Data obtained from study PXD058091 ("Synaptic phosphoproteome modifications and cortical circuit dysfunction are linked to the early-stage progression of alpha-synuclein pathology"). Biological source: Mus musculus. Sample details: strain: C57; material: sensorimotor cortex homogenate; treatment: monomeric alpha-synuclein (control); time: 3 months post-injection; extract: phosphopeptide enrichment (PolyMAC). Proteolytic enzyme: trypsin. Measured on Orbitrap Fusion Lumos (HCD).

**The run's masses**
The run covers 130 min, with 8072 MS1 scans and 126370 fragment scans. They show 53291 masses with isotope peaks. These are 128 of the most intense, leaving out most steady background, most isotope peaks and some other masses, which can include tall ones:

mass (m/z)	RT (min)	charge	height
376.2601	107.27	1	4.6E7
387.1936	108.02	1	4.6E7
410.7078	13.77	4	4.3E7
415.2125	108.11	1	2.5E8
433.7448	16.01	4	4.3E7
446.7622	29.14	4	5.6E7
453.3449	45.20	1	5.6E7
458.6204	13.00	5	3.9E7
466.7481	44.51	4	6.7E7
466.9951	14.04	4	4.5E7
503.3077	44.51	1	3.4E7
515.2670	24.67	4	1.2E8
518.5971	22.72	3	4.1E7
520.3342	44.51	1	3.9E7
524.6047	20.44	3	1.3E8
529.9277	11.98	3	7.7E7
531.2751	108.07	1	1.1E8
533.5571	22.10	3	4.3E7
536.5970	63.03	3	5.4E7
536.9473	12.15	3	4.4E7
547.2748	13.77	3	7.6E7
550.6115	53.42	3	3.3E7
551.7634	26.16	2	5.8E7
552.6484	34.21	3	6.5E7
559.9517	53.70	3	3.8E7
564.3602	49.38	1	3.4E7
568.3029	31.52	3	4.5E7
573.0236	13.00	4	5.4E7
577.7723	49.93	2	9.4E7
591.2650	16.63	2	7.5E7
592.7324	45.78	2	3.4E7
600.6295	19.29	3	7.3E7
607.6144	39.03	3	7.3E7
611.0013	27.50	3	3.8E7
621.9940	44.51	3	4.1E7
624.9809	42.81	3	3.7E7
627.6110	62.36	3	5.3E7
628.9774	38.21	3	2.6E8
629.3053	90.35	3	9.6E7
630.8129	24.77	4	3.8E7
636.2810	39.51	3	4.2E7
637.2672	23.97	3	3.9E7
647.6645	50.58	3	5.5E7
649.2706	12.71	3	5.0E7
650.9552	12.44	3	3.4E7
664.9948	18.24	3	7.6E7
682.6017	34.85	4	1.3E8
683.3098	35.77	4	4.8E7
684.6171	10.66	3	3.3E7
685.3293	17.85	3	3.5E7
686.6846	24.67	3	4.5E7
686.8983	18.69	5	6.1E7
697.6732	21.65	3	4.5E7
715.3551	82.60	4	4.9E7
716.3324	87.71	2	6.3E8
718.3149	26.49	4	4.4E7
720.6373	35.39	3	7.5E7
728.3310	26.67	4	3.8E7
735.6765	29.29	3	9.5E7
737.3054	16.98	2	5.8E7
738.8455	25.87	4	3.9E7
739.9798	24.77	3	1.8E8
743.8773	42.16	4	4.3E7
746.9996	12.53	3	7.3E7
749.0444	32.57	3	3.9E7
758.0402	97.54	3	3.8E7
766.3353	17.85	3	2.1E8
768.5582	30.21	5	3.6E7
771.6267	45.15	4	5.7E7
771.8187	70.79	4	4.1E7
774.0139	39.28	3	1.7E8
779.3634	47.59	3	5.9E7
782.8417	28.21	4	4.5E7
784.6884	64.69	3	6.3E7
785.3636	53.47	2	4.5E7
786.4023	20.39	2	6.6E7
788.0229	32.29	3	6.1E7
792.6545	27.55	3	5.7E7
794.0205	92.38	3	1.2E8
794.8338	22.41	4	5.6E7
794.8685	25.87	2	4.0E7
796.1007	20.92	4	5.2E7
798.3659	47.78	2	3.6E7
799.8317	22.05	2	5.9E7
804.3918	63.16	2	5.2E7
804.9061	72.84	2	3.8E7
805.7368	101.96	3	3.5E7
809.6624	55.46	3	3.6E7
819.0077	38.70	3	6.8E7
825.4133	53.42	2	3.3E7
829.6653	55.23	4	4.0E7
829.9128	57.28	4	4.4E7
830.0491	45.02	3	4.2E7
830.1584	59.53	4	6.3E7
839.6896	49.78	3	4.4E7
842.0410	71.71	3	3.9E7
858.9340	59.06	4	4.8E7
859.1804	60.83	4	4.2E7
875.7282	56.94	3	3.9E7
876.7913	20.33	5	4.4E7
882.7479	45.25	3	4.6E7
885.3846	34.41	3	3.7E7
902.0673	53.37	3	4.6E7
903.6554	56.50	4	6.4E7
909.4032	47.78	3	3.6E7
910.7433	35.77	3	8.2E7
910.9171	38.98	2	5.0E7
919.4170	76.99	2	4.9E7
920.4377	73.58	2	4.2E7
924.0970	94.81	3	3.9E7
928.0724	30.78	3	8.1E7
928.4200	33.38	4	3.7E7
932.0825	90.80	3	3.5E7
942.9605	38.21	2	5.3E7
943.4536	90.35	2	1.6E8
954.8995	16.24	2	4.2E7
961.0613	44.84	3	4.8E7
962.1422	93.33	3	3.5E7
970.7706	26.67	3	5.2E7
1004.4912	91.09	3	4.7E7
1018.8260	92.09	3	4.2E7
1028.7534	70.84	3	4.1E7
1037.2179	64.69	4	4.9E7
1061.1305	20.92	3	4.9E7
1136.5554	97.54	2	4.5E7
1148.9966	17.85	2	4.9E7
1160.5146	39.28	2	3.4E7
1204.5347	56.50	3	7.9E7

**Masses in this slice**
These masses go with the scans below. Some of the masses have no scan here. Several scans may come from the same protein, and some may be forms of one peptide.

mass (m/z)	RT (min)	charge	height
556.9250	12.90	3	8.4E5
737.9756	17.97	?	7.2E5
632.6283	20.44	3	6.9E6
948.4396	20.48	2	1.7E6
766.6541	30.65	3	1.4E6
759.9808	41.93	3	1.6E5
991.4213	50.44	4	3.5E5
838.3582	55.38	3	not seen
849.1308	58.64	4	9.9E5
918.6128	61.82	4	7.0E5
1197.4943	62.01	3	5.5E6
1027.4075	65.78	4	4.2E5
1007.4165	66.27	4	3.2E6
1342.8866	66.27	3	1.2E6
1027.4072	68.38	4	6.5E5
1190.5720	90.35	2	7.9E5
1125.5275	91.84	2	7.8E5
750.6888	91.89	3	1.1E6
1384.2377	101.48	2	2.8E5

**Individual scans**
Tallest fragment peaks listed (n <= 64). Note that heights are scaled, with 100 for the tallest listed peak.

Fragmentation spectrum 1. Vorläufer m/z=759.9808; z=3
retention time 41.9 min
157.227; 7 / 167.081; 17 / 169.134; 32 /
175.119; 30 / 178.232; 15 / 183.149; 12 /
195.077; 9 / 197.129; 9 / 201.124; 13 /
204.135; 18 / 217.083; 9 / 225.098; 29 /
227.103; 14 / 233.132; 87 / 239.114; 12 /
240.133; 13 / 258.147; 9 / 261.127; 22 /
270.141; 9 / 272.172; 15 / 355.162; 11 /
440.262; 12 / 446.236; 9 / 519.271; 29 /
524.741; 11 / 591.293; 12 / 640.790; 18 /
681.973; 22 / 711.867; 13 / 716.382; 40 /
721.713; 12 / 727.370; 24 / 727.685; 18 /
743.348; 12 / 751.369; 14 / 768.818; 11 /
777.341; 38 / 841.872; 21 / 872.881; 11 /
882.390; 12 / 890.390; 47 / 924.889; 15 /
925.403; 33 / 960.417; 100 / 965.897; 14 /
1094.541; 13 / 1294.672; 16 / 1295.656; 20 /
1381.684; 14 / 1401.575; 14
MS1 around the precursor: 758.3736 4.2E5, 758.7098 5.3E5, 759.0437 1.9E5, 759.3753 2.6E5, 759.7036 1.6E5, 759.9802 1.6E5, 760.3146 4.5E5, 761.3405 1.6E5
Assigned peaks: 175.119 is y1 +R; 519.271 is y4 +AC[Carbamidomethyl]L; 524.741 is y8^2+; 640.790 is y10^2+ +TM; 777.341 is y13^2+ +GSE; 890.390 is y15^2+ +PE; 261.127 is b2 +M[Oxidation]I; 768.818 is y13-NH3^2+; 924.889 is y16-H3PO4^2+; 960.417 is y17-H3PO4^2+; 197.129 is b2-CH4SO; 233.132 is a2; 217.083 is internal SE; 227.103 is internal PE
Hits: {"M[Oxidation]IAS[Phospho]PEGSETMREEDAC[Carbamidomethyl]LR": "secure, 99%"}

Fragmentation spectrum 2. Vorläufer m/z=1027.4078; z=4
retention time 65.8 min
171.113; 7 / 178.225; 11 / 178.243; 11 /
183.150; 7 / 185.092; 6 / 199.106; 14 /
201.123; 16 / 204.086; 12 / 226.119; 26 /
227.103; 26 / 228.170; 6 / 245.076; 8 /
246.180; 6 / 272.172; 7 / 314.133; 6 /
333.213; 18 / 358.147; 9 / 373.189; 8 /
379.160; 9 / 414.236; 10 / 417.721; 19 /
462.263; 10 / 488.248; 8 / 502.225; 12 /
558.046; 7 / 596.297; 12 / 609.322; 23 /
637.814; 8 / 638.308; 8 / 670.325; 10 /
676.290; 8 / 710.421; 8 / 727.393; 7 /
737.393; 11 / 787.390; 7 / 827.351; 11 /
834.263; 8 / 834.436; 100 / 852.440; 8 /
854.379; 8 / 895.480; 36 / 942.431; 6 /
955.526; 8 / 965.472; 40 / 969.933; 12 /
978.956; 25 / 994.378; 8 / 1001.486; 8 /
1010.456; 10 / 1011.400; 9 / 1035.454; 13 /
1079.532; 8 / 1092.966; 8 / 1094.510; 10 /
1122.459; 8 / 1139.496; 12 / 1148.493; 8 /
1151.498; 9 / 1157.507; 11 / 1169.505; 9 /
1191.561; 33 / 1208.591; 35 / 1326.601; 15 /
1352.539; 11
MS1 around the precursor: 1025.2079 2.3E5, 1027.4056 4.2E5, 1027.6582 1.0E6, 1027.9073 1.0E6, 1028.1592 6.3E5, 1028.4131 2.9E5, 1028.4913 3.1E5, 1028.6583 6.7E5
Assigned peaks: 246.180 is y2 +VK; 333.213 is y3 +S; 462.263 is y4 +E; 609.322 is y5 +F; 737.393 is y6 +Q; 834.436 is y7 +P; 417.721 is y7^2+; 965.472 is y8 +M; 1094.510 is y9 +E; 1191.561 is y10 +P; 596.297 is y10^2+; 414.236 is b4; 228.170 is y2-H2O; 637.814 is y11-H3PO4^2+; 1092.966 is y19-H3PO4^2+; 199.106 is b4-NH3^2+; 201.123 is a2; 373.189 is internal PQF; 502.225 is internal PQFE
Hits: {"DLKGPS[Phospho]SQEDESGGLEDS[Phospho]PDRGAC[Carbamidomethyl]ST[Phospho]PEMPQFESVK": "outside chance, 15%", "DLKGPSS[Phospho]QEDESGGLEDS[Phospho]PDRGAC[Carbamidomethyl]ST[Phospho]PEMPQFESVK": "outside chance, 15%", "DLKGPSSQEDES[Phospho]GGLEDS[Phospho]PDRGAC[Carbamidomethyl]ST[Phospho]PEMPQFESVK": "outside chance, 5%", "DLKGPS[Phospho]SQEDESGGLEDS[Phospho]PDRGAC[Carbamidomethyl]S[Phospho]TPEMPQFESVK": "outside chance, 5%"}
Same sequence; the site is what is uncertain.

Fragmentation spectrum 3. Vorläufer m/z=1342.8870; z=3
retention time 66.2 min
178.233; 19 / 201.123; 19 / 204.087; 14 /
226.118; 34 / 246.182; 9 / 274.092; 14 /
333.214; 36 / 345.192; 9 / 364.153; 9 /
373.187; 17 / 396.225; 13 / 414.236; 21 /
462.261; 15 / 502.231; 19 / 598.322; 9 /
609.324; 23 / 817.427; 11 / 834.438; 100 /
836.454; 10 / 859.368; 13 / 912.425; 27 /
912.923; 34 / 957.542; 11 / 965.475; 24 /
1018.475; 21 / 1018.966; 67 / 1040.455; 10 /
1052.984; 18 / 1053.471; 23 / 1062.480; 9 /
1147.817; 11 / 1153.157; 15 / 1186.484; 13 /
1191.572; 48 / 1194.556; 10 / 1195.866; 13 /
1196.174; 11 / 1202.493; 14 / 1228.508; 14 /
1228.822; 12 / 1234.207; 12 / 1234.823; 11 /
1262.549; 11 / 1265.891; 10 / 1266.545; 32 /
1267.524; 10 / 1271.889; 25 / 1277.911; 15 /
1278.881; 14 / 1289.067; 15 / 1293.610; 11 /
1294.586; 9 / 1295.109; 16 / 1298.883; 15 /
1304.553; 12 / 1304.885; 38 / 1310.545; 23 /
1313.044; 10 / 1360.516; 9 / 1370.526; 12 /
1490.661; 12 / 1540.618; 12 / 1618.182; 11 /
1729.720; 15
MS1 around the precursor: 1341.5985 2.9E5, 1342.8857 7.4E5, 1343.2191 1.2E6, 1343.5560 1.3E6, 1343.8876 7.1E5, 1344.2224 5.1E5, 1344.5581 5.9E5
Assigned peaks: 246.182 is y2 +VK; 333.214 is y3 +S; 462.261 is y4 +E; 609.324 is y5 +F; 834.438 is y7 +PQ; 965.475 is y8 +M; 1191.572 is y10 +PE; 912.425 is y16^2+; 1018.475 is y18^2+ +PD; 414.236 is b4; 598.322 is b6 +PS; 1052.984 is y19-H3PO4^2+; 396.225 is b4-H2O; 1040.455 is b10-NH3; 201.123 is a2; 364.153 is internal FES; 373.187 is internal PQF; 502.231 is internal PQFE; 912.923 is y16^2+ M+1
Hits: {"DLKGPSSQEDES[Phospho]GGLEDS[Phospho]PDRGAC[Carbamidomethyl]STPEMPQFESVK": "uncertain, 50%", "DLKGPSS[Phospho]QEDESGGLEDS[Phospho]PDRGAC[Carbamidomethyl]STPEMPQFESVK": "outside chance, 35%"}
Same sequence; the site is what is uncertain.

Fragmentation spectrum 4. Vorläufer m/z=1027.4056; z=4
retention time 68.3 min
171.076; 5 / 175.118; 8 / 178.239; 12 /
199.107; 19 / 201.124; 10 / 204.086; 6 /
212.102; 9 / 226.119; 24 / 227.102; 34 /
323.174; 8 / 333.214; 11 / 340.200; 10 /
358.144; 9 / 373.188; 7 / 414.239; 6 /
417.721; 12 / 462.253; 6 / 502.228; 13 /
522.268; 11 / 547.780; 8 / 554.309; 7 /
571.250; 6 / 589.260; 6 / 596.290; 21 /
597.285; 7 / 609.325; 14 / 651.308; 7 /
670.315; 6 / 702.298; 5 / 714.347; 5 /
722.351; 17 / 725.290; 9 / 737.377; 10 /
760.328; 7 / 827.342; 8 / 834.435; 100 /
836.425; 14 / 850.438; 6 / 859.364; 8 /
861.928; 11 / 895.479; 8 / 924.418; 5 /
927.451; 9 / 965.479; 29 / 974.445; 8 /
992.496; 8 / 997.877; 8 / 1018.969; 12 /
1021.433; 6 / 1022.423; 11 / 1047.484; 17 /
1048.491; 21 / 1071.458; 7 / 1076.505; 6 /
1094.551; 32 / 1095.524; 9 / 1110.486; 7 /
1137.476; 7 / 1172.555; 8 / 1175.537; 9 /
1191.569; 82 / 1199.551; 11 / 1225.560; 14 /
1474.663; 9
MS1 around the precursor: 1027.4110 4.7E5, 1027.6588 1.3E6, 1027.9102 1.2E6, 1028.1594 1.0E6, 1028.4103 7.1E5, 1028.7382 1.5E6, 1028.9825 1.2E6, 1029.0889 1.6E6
Assigned peaks: 333.214 is y3 +SVK; 462.253 is y4 +E; 609.325 is y5 +F; 737.377 is y6 +Q; 834.435 is y7 +P; 417.721 is y7^2+; 965.479 is y8 +M; 1191.569 is y10 +PE; 596.290 is y10^2+; 414.239 is b4; 1022.423 is b9; 1076.505 is y9-H2O; 1110.486 is y20-H3PO4^2+; 199.107 is b4-NH3^2+; 725.290 is b14-H3PO4^2+; 201.124 is a2; 226.119 is internal PQ; 227.102 is internal PE; 358.144 is internal PEM; 373.188 is internal PQF; 502.228 is internal PQFE; 589.260 is internal PQFES
Hits: {"DLKGPS[Phospho]SQEDES[Phospho]GGLEDS[Phospho]PDRGAC[Carbamidomethyl]STPEMPQFESVK": "outside chance, 25%", "DLKGPSS[Phospho]QEDES[Phospho]GGLEDS[Phospho]PDRGAC[Carbamidomethyl]STPEMPQFESVK": "outside chance, 20%", "DLKGPS[Phospho]S[Phospho]QEDESGGLEDS[Phospho]PDRGAC[Carbamidomethyl]STPEMPQFESVK": "outside chance, 5%", "DLKGPS[Phospho]SQEDES[Phospho]GGLEDSPDRGAC[Carbamidomethyl]ST[Phospho]PEMPQFESVK": "outside chance, 5%"}
Same sequence; the site is what is uncertain.

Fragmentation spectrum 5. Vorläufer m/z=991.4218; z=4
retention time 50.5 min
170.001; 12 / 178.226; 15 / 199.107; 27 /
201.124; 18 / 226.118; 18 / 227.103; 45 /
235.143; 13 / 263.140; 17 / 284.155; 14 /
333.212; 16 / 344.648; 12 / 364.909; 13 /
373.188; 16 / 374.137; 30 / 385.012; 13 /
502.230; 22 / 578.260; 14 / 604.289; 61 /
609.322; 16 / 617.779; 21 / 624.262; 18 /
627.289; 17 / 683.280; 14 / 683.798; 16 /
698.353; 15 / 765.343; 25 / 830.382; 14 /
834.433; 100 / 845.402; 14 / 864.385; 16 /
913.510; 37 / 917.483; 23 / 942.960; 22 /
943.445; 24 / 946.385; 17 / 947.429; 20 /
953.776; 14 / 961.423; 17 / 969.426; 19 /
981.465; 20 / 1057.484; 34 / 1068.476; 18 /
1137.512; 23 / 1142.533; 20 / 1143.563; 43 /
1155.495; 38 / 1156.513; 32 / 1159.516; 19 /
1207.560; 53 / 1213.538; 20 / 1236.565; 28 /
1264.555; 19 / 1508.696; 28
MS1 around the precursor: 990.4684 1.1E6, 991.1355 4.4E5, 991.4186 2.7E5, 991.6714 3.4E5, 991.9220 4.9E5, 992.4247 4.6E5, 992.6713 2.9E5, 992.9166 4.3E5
Assigned peaks: 333.212 is y3 +SVK; 609.322 is y5 +FE; 834.433 is y7 +PQ; 981.465 is y8 +M[Oxidation]; 1207.560 is y10 +PE; 604.289 is y10^2+; 1057.484 is b10; 1143.563 is y10-CH4SO; 969.426 is y17-NH3^2+; 199.107 is b4-NH3^2+; 1155.495 is b23-H3PO4^2+; 201.124 is a2; 373.188 is internal PQF; 374.137 is internal PEM[Oxidation]; 502.230 is internal PQFE
Hits: {"DLKGPSSQEDESGGLEDS[Phospho]PDRGAC[Carbamidomethyl]STPEM[Oxidation]PQFESVK": "outside chance, 35%", "DLKGPSSQEDES[Phospho]GGLEDSPDRGAC[Carbamidomethyl]STPEM[Oxidation]PQFESVK": "outside chance, 10%", "DLKGPSSQEDESGGLEDSPDRGAC[Carbamidomethyl]ST[Phospho]PEM[Oxidation]PQFESVK": "outside chance, 5%"}
Same sequence; the site is what is uncertain.

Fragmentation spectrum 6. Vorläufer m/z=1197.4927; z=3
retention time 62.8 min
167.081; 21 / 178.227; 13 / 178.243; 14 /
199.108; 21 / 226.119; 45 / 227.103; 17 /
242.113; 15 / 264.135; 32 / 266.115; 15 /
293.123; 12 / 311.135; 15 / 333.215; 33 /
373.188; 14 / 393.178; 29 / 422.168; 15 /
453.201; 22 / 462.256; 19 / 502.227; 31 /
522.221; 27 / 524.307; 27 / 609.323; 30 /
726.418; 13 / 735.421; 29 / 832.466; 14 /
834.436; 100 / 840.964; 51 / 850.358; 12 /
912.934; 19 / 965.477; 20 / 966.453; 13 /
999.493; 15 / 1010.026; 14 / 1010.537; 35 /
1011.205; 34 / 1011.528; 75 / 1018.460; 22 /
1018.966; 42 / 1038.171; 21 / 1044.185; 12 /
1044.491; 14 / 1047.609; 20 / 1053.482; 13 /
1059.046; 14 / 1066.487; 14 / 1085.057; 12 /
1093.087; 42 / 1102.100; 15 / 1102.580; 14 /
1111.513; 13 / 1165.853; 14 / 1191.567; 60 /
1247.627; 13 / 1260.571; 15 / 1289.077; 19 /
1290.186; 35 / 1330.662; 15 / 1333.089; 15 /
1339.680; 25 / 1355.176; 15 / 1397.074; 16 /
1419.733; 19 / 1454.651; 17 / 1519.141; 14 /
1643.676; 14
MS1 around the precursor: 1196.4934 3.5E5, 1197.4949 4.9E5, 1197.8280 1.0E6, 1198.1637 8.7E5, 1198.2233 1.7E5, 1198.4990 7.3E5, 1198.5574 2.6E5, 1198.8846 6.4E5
Assigned peaks: 333.215 is y3 +SVK; 462.256 is y4 +E; 609.323 is y5 +F; 834.436 is y7 +PQ; 965.477 is y8 +M; 1191.567 is y10 +PE; 1018.460 is y18^2+; 242.113 is b3 +GPS; 311.135 is b4-H2O; 373.188 is internal PQF; 502.227 is internal PQFE; 1018.966 is y18^2+ M+1
Hits: {"GPSSQEDESGGLEDS[Phospho]PDRGAC[Carbamidomethyl]STPEMPQFESVK": "uncertain, 50%", "GPSSQEDES[Phospho]GGLEDSPDRGAC[Carbamidomethyl]STPEMPQFESVK": "outside chance, 15%", "GPSS[Phospho]QEDESGGLEDSPDRGAC[Carbamidomethyl]STPEMPQFESVK": "outside chance, 10%", "GPSSQEDESGGLEDSPDRGAC[Carbamidomethyl]ST[Phospho]PEMPQFESVK": "outside chance, 5%"}
Same sequence; the site is what is uncertain.

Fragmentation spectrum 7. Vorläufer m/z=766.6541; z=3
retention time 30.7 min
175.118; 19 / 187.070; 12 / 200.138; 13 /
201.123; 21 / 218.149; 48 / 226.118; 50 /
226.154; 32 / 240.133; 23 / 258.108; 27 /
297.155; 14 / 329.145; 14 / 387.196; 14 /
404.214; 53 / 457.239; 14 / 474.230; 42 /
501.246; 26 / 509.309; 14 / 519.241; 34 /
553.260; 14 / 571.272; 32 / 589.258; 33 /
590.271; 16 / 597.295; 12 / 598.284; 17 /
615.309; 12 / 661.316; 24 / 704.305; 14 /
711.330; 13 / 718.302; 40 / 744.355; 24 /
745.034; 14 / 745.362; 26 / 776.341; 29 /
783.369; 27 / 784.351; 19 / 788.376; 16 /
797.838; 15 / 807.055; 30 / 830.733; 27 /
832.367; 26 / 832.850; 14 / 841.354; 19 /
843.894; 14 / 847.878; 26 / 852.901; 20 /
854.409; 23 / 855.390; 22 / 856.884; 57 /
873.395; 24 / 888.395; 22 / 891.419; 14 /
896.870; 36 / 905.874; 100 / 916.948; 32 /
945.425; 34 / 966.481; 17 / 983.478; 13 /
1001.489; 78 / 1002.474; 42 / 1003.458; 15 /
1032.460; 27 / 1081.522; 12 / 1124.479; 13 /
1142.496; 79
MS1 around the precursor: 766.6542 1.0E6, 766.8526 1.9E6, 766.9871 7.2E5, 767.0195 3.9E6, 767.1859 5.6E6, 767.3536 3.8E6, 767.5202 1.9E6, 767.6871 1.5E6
Assigned peaks: 175.118 is y1 +R; 387.196 is y3 +PD; 474.230 is y4 +S; 589.258 is y5 +D; 718.302 is y6 +E; 888.395 is y8 +GL; 945.425 is y9 +G; 1032.460 is y10 +S; 201.123 is a2
Hits: {"DLKGPS[Phospho]SQEDESGGLEDSPDR": "uncertain, 50%", "DLKGPSS[Phospho]QEDESGGLEDSPDR": "uncertain, 40%"}
Same sequence; the site is what is uncertain.

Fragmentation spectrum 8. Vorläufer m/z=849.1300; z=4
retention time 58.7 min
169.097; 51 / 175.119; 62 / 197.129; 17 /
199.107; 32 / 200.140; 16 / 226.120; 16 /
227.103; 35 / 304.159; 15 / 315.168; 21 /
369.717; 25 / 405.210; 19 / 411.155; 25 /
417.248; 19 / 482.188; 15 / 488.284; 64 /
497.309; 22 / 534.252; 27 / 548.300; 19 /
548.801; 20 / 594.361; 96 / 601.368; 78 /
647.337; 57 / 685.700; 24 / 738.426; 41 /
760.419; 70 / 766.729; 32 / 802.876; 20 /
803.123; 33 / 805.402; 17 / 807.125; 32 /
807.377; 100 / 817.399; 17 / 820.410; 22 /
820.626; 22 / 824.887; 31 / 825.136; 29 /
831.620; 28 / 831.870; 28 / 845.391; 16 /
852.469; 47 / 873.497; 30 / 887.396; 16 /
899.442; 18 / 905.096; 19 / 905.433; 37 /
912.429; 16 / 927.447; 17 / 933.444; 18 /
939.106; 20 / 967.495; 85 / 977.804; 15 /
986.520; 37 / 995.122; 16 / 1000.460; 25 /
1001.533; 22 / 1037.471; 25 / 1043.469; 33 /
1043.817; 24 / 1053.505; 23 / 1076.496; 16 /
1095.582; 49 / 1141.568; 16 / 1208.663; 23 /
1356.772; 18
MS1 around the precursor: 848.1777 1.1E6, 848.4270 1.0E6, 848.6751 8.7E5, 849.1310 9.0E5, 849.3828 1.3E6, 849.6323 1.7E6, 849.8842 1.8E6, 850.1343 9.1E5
Assigned peaks: 175.119 is y1 +R; 304.159 is y2 +E; 417.248 is y3 +I; 488.284 is y4 +A; 601.368 is y5 +L; 738.426 is y6 +H; 369.717 is y6^2+; 852.469 is y7 +N; 967.495 is y8 +D; 1095.582 is y9 +K; 548.300 is y9^2+; 1208.663 is y10 +L; 905.096 is y23^3+; 169.097 is b2 +AP; 482.188 is b5-H3PO4; 548.801 is y9^2+ M+1; 905.433 is y23^3+ M+1
Hits: {"APES[Phospho]DTGDEDQDQERDAVFLKDNHLAIER": "favoured, 70%", "APESDT[Phospho]GDEDQDQERDAVFLKDNHLAIER": "outside chance, 15%"}
Same sequence; the site is what is uncertain.

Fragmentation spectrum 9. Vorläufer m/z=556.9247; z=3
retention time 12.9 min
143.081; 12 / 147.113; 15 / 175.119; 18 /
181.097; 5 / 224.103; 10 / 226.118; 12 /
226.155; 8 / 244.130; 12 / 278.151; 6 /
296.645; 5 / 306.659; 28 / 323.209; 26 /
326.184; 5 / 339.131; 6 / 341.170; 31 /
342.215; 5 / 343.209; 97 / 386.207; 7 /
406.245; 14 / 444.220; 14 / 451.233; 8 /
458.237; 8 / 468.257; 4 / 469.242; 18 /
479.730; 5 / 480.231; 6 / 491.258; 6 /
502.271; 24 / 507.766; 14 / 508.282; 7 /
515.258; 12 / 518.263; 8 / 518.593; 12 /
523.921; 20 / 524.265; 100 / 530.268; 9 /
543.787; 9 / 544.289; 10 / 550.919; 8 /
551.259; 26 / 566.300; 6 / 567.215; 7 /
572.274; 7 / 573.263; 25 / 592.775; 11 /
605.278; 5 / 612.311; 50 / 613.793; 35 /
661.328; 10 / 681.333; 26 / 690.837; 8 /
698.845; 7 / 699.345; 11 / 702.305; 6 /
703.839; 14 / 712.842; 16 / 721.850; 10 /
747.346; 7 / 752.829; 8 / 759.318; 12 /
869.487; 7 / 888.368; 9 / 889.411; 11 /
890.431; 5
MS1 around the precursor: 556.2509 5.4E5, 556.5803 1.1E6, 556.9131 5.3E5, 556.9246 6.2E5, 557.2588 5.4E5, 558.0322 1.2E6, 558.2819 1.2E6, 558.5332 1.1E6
Assigned peaks: 147.113 is y1 +K; 444.220 is b4; 573.263 is b5 +E; 702.305 is b6 +E; 888.368 is b8 +GE; 572.274 is b10^2+ +VR; 342.215 is y6-H3PO4^2+; 869.487 is y8-H3PO4; 613.793 is b11-H3PO4^2+; 712.842 is b13-H3PO4^2+; 752.829 is b13-H2O^2+; 524.265 is parent-H3PO4^3+; 550.919 is parent-H2O^3+
Hits: {"RSEAEEGEVRT[Phospho]PTK": "favoured, 70%", "RSEAEEGEVRTPT[Phospho]K": "outside chance, 25%"}
Same sequence; the site is what is uncertain.

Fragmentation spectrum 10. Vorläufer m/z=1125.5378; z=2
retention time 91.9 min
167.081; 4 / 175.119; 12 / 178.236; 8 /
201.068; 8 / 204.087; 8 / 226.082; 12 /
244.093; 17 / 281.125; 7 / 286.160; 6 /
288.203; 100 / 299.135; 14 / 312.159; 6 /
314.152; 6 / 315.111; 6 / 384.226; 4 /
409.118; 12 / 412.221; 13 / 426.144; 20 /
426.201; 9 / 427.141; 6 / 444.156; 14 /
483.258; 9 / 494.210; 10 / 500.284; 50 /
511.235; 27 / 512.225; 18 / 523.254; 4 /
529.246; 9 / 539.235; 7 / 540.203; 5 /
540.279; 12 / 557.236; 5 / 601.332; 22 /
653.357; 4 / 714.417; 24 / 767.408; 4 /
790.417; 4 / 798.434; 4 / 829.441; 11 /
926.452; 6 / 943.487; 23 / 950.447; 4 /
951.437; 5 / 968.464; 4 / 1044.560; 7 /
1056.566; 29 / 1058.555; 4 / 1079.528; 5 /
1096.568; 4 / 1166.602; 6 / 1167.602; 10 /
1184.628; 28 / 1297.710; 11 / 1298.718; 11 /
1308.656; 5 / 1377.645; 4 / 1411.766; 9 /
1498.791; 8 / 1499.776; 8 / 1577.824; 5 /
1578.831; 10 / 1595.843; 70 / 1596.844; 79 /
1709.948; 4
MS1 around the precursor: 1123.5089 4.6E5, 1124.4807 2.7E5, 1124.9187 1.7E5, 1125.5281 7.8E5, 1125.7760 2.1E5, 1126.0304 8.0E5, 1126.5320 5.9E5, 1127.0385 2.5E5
Assigned peaks: 175.119 is y1 +R; 288.203 is y2 +L; 500.284 is y4 +PD; 601.332 is y5 +T; 714.417 is y6 +L; 829.441 is y7 +D; 943.487 is y8 +N; 1056.566 is y9 +L; 1184.628 is y10 +Q; 1297.710 is y11 +L; 1411.766 is y12 +N; 1498.791 is y13 +S; 1595.843 is y14 +P; 244.093 is b2 +EN; 483.258 is y4-NH3; 926.452 is y8-NH3; 1167.602 is y10-NH3; 1577.824 is y14-H2O; 226.082 is b2-H2O; 444.156 is b4-H3PO4; 557.236 is b5-H3PO4; 281.125 is internal PSN-H2O; 299.135 is internal PSN; 412.221 is internal LPSN; 540.279 is internal PSNLQ; 1298.718 is y11 M+1; 1596.844 is y14 M+1
Hits: {"ENMS[Phospho]LPSNLQLNDLTPDLR": "probable, 90%"}

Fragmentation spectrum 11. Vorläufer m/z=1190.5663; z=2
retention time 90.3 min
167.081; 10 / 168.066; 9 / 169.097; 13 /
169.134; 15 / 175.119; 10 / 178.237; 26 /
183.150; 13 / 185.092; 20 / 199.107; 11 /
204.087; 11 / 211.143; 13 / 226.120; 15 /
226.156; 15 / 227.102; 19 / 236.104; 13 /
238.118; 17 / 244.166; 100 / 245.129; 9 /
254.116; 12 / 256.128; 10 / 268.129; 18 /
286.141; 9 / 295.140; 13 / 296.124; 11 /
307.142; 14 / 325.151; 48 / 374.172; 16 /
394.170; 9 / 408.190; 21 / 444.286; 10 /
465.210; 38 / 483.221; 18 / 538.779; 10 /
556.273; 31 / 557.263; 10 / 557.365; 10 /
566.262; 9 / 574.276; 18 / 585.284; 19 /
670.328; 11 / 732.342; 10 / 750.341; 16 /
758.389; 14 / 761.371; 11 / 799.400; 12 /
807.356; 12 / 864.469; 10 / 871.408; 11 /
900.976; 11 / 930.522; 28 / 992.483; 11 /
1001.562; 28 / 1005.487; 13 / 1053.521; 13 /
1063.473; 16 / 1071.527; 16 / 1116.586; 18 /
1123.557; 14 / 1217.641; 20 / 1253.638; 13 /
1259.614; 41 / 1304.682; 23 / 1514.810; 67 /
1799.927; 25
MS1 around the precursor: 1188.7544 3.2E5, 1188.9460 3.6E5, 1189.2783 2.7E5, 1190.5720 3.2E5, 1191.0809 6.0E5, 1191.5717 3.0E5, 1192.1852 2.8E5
Assigned peaks: 244.166 is y2 +PK; 444.286 is y4 +SI; 557.365 is y5 +L; 930.522 is y8 +PEF; 1001.562 is y9 +A; 1116.586 is y10 +D; 1217.641 is y11 +T; 1304.682 is y12 +S; 1514.810 is y14 +PL; 1799.927 is y17 +PST; 256.128 is b3 +SAP; 226.156 is y2-H2O; 238.118 is b3-H2O; 325.151 is b4-H3PO4; 483.221 is b6-H3PO4; 268.129 is internal PST-H2O; 286.141 is internal PST; 374.172 is internal PEF; 585.284 is internal PLSTDA
Hits: {"SAPS[Phospho]SAPSTPLSTDAPEFLSIPK": "uncertain, 40%", "S[Phospho]APSSAPSTPLSTDAPEFLSIPK": "outside chance, 35%", "SAPSS[Phospho]APSTPLSTDAPEFLSIPK": "outside chance, 10%"}
Same sequence; the site is what is uncertain.

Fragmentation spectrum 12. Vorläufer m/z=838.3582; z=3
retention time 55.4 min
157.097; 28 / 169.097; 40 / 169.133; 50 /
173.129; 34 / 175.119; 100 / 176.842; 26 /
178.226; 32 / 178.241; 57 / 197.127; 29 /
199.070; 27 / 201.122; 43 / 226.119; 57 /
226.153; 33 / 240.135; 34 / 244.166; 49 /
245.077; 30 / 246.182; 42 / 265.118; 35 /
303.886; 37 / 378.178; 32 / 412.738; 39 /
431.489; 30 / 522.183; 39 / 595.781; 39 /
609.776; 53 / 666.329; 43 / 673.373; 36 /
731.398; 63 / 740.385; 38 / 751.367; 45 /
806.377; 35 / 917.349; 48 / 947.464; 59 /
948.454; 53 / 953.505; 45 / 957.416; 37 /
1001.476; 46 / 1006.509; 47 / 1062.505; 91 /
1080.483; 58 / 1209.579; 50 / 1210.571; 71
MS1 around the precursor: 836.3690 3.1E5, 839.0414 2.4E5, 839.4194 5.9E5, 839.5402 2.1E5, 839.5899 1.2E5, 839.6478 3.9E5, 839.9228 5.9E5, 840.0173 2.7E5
Assigned peaks: 175.119 is y1 +R; 731.398 is y6; 947.464 is y8 +SE; 1062.505 is y9 +D; 1209.579 is y10 +F; 522.183 is b4; 265.118 is a2
Hits: {"YEDNKGS[Phospho]NDSIFDSEAKDLER selected as M+1": "uncertain, 40%", "YEDNKGSNDS[Phospho]IFDSEAKDLER selected as M+1": "outside chance, 35%", "Y[Phospho]EDNKGSNDSIFDSEAKDLER selected as M+1": "outside chance, 15%"}
Same sequence; the site is what is uncertain.

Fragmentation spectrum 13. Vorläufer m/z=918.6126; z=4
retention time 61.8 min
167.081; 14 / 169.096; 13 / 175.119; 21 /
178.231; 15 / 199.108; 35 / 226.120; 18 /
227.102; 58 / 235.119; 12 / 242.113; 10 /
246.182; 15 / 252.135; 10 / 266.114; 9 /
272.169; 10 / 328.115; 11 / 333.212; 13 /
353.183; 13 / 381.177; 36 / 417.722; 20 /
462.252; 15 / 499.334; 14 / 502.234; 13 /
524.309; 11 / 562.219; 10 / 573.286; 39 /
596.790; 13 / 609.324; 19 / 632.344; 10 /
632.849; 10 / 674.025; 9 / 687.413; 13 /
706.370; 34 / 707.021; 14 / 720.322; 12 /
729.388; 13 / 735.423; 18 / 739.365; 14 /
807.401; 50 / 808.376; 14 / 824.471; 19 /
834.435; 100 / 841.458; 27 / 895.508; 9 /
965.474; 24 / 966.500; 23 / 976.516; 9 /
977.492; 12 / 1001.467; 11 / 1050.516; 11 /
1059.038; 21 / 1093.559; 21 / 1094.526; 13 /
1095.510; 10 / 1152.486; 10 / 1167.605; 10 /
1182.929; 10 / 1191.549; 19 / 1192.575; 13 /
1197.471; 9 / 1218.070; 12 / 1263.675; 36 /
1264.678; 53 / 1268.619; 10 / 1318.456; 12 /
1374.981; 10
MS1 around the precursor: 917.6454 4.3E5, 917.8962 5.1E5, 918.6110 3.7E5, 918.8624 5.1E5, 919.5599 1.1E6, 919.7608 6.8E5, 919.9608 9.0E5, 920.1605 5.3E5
Assigned peaks: 246.182 is y2 +VK; 333.212 is y3 +S; 462.252 is y4 +E; 609.324 is y5 +F; 834.435 is y7 +PQ; 417.722 is y7^2+; 965.474 is y8 +M; 1094.526 is y9 +E; 242.113 is b3 +GPS
Hits: {"GPSS[Phospho]QEDESGGLEDS[Phospho]PDRGAC[Carbamidomethyl]STPEMPQFESVK selected as M+1": "outside chance, 20%", "GPSSQEDES[Phospho]GGLEDS[Phospho]PDRGAC[Carbamidomethyl]STPEMPQFESVK selected as M+1": "outside chance, 15%", "GPSSQEDESGGLEDS[Phospho]PDRGAC[Carbamidomethyl]ST[Phospho]PEMPQFESVK selected as M+1": "outside chance, 10%", "GPSSQEDESGGLEDS[Phospho]PDRGAC[Carbamidomethyl]S[Phospho]TPEMPQFESVK selected as M+1": "outside chance, 10%"}
Same sequence; the site is what is uncertain.

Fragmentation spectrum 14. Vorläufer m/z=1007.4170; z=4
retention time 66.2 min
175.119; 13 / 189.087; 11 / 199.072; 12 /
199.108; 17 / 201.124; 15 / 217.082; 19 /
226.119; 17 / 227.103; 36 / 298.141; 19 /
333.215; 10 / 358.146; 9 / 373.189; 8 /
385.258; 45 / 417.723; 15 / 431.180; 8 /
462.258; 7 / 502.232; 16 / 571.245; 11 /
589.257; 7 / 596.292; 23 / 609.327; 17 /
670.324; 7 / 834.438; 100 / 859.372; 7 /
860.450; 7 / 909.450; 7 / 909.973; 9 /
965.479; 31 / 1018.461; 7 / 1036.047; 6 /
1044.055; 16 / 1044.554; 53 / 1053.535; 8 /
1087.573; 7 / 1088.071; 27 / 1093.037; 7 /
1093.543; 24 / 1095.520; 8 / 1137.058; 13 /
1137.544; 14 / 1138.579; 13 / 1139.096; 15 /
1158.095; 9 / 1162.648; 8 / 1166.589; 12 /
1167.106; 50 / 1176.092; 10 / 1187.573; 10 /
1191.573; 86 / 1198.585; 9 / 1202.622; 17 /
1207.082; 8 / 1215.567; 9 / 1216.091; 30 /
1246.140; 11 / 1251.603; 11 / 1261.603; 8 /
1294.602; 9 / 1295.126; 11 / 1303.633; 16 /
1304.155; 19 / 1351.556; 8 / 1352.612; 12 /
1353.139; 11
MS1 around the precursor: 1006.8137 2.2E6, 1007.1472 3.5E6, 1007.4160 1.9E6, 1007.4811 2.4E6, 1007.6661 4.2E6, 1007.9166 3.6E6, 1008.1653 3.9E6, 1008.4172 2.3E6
Assigned peaks: 333.215 is y3 +SVK; 462.258 is y4 +E; 609.327 is y5 +F; 834.438 is y7 +PQ; 417.723 is y7^2+; 965.479 is y8 +M; 1191.573 is y10 +PE; 596.292 is y10^2+; 1018.461 is y18^2+; 199.108 is b4-NH3^2+; 201.124 is a2; 358.146 is internal PEM; 373.189 is internal PQF; 502.232 is internal PQFE
Hits: {"DLKGPS[Phospho]SQEDESGGLEDS[Phospho]PDRGAC[Carbamidomethyl]STPEMPQFESVK": "outside chance, 20%", "DLKGPSS[Phospho]QEDESGGLEDS[Phospho]PDRGAC[Carbamidomethyl]STPEMPQFESVK": "outside chance, 15%"}
Same sequence; the site is what is uncertain.

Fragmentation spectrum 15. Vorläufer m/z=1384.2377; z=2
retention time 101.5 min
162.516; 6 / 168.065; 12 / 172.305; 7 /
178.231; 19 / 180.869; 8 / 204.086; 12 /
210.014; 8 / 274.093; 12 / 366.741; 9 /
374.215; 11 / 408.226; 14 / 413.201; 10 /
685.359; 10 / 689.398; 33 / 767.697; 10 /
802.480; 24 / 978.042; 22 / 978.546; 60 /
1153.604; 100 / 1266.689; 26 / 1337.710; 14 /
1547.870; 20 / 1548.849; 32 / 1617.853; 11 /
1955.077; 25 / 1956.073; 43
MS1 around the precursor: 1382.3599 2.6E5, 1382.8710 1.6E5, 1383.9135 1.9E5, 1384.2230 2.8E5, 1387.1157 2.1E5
Assigned peaks: 374.215 is y4; 1153.604 is y14; 1266.689 is y15 +I; 1337.710 is y16 +A; 1547.870 is y18 +PL; 1955.077 is y23-H3PO4; 978.042 is y23-H3PO4^2+; 413.201 is b4-H2O; 978.546 is y23-H3PO4^2+ M+1; 1956.073 is y23-H3PO4 M+1
Hits: {"ETSLLAVPGALS[Phospho]PLAIPNAAAAAAAAAAGR selected as M+1": "uncertain, 60%"}

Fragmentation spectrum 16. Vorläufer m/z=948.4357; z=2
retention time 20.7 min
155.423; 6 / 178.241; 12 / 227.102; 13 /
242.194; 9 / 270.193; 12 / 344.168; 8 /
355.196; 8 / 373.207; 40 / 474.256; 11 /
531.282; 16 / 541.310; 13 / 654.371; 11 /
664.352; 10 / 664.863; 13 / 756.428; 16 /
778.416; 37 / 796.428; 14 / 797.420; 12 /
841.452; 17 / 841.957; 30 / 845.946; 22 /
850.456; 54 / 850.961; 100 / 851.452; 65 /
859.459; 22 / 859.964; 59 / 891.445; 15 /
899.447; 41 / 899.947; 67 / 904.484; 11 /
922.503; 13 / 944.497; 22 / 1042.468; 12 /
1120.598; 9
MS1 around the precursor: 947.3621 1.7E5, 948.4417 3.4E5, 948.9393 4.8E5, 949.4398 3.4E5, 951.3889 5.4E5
Assigned peaks: 373.207 is y3 +PEK; 474.256 is y4 +T; 531.282 is y5 +G; 756.428 is y7 +PK; 270.193 is b2 +RL; 541.310 is b5 +PSS; 355.196 is y3-H2O; 922.503 is y9-H3PO4; 778.416 is b8-H3PO4; 1042.468 is b10-H3PO4; 899.447 is parent-H3PO4^2+; 899.947 is parent-H3PO4^2+ M+1
Hits: {"RLPSSPAS[Phospho]PS[Phospho]PKGTPEK": "probable, 90%"}

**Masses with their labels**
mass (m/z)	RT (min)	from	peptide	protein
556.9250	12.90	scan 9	RSEAEEGEVRT[Phospho]PTK (site uncertain)	Epb41l1
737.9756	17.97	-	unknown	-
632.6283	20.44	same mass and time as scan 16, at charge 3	RLPSSPAS[Phospho]PS[Phospho]PKGTPEK	Epb41l1
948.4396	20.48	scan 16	RLPSSPAS[Phospho]PS[Phospho]PKGTPEK	Epb41l1
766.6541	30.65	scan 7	DLKGPS[Phospho]SQEDESGGLEDSPDR (site uncertain)	Epb41l1
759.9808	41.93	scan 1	M[Oxidation]IAS[Phospho]PEGSETMREEDAC[Carbamidomethyl]LR	Epb41l1
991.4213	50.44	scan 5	DLKGPSSQEDESGGLEDS[Phospho]PDRGAC[Carbamidomethyl]STPEM[Oxidation]PQFESVK (only a guess)	Epb41l1, if the peptide is right
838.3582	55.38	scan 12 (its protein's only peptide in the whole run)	YEDNKGS[Phospho]NDSIFDSEAKDLER selected as M+1 (site uncertain)	Pitpnc1 (rests on one peptide)
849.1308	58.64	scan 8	APES[Phospho]DTGDEDQDQERDAVFLKDNHLAIER (site uncertain)	Epb41l1
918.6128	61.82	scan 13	GPSS[Phospho]QEDESGGLEDS[Phospho]PDRGAC[Carbamidomethyl]STPEMPQFESVK selected as M+1 (only a guess)	Epb41l1, if the peptide is right
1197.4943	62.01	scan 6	GPSSQEDESGGLEDS[Phospho]PDRGAC[Carbamidomethyl]STPEMPQFESVK (site uncertain)	Epb41l1
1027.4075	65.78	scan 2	DLKGPS[Phospho]SQEDESGGLEDS[Phospho]PDRGAC[Carbamidomethyl]ST[Phospho]PEMPQFESVK (only a guess)	Epb41l1, if the peptide is right
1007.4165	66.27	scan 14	DLKGPS[Phospho]SQEDESGGLEDS[Phospho]PDRGAC[Carbamidomethyl]STPEMPQFESVK (only a guess)	Epb41l1, if the peptide is right
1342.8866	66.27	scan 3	DLKGPSSQEDES[Phospho]GGLEDS[Phospho]PDRGAC[Carbamidomethyl]STPEMPQFESVK (site uncertain)	Epb41l1
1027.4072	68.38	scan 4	DLKGPS[Phospho]SQEDES[Phospho]GGLEDS[Phospho]PDRGAC[Carbamidomethyl]STPEMPQFESVK (only a guess)	Epb41l1, if the peptide is right
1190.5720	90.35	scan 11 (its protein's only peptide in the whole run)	SAPS[Phospho]SAPSTPLSTDAPEFLSIPK (site uncertain)	Pitpnc1 (rests on one peptide)
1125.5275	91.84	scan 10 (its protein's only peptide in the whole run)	ENMS[Phospho]LPSNLQLNDLTPDLR	Tmem25 (rests on one peptide)
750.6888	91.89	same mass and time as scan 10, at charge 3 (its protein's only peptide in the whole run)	ENMS[Phospho]LPSNLQLNDLTPDLR	Tmem25 (rests on one peptide)
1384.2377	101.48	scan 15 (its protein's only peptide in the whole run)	ETSLLAVPGALS[Phospho]PLAIPNAAAAAAAAAAGR selected as M+1 (uncertain)	Ptbp2, if the peptide is right (rests on one peptide)

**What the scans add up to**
- Scans 1, 3, 6, 7, 8, 9 and 16: 7 peptides of Erythrocyte membrane protein band 4.1 like 1 (Epb41l1, E9PV14). These scans cover residues 464-477, 536-552, 632-650, 1252-1280 and 1337-1372 of its 1556 residues. Scans 2, 4, 5, 13 and 14 may belong here too.
- Scans 11 and 12: 2 peptides of Cytoplasmic phosphatidylinositol transfer protein 1 (Pitpnc1, Q8K4R4). These scans cover residues 113-133 and 270-292 of its 332 residues.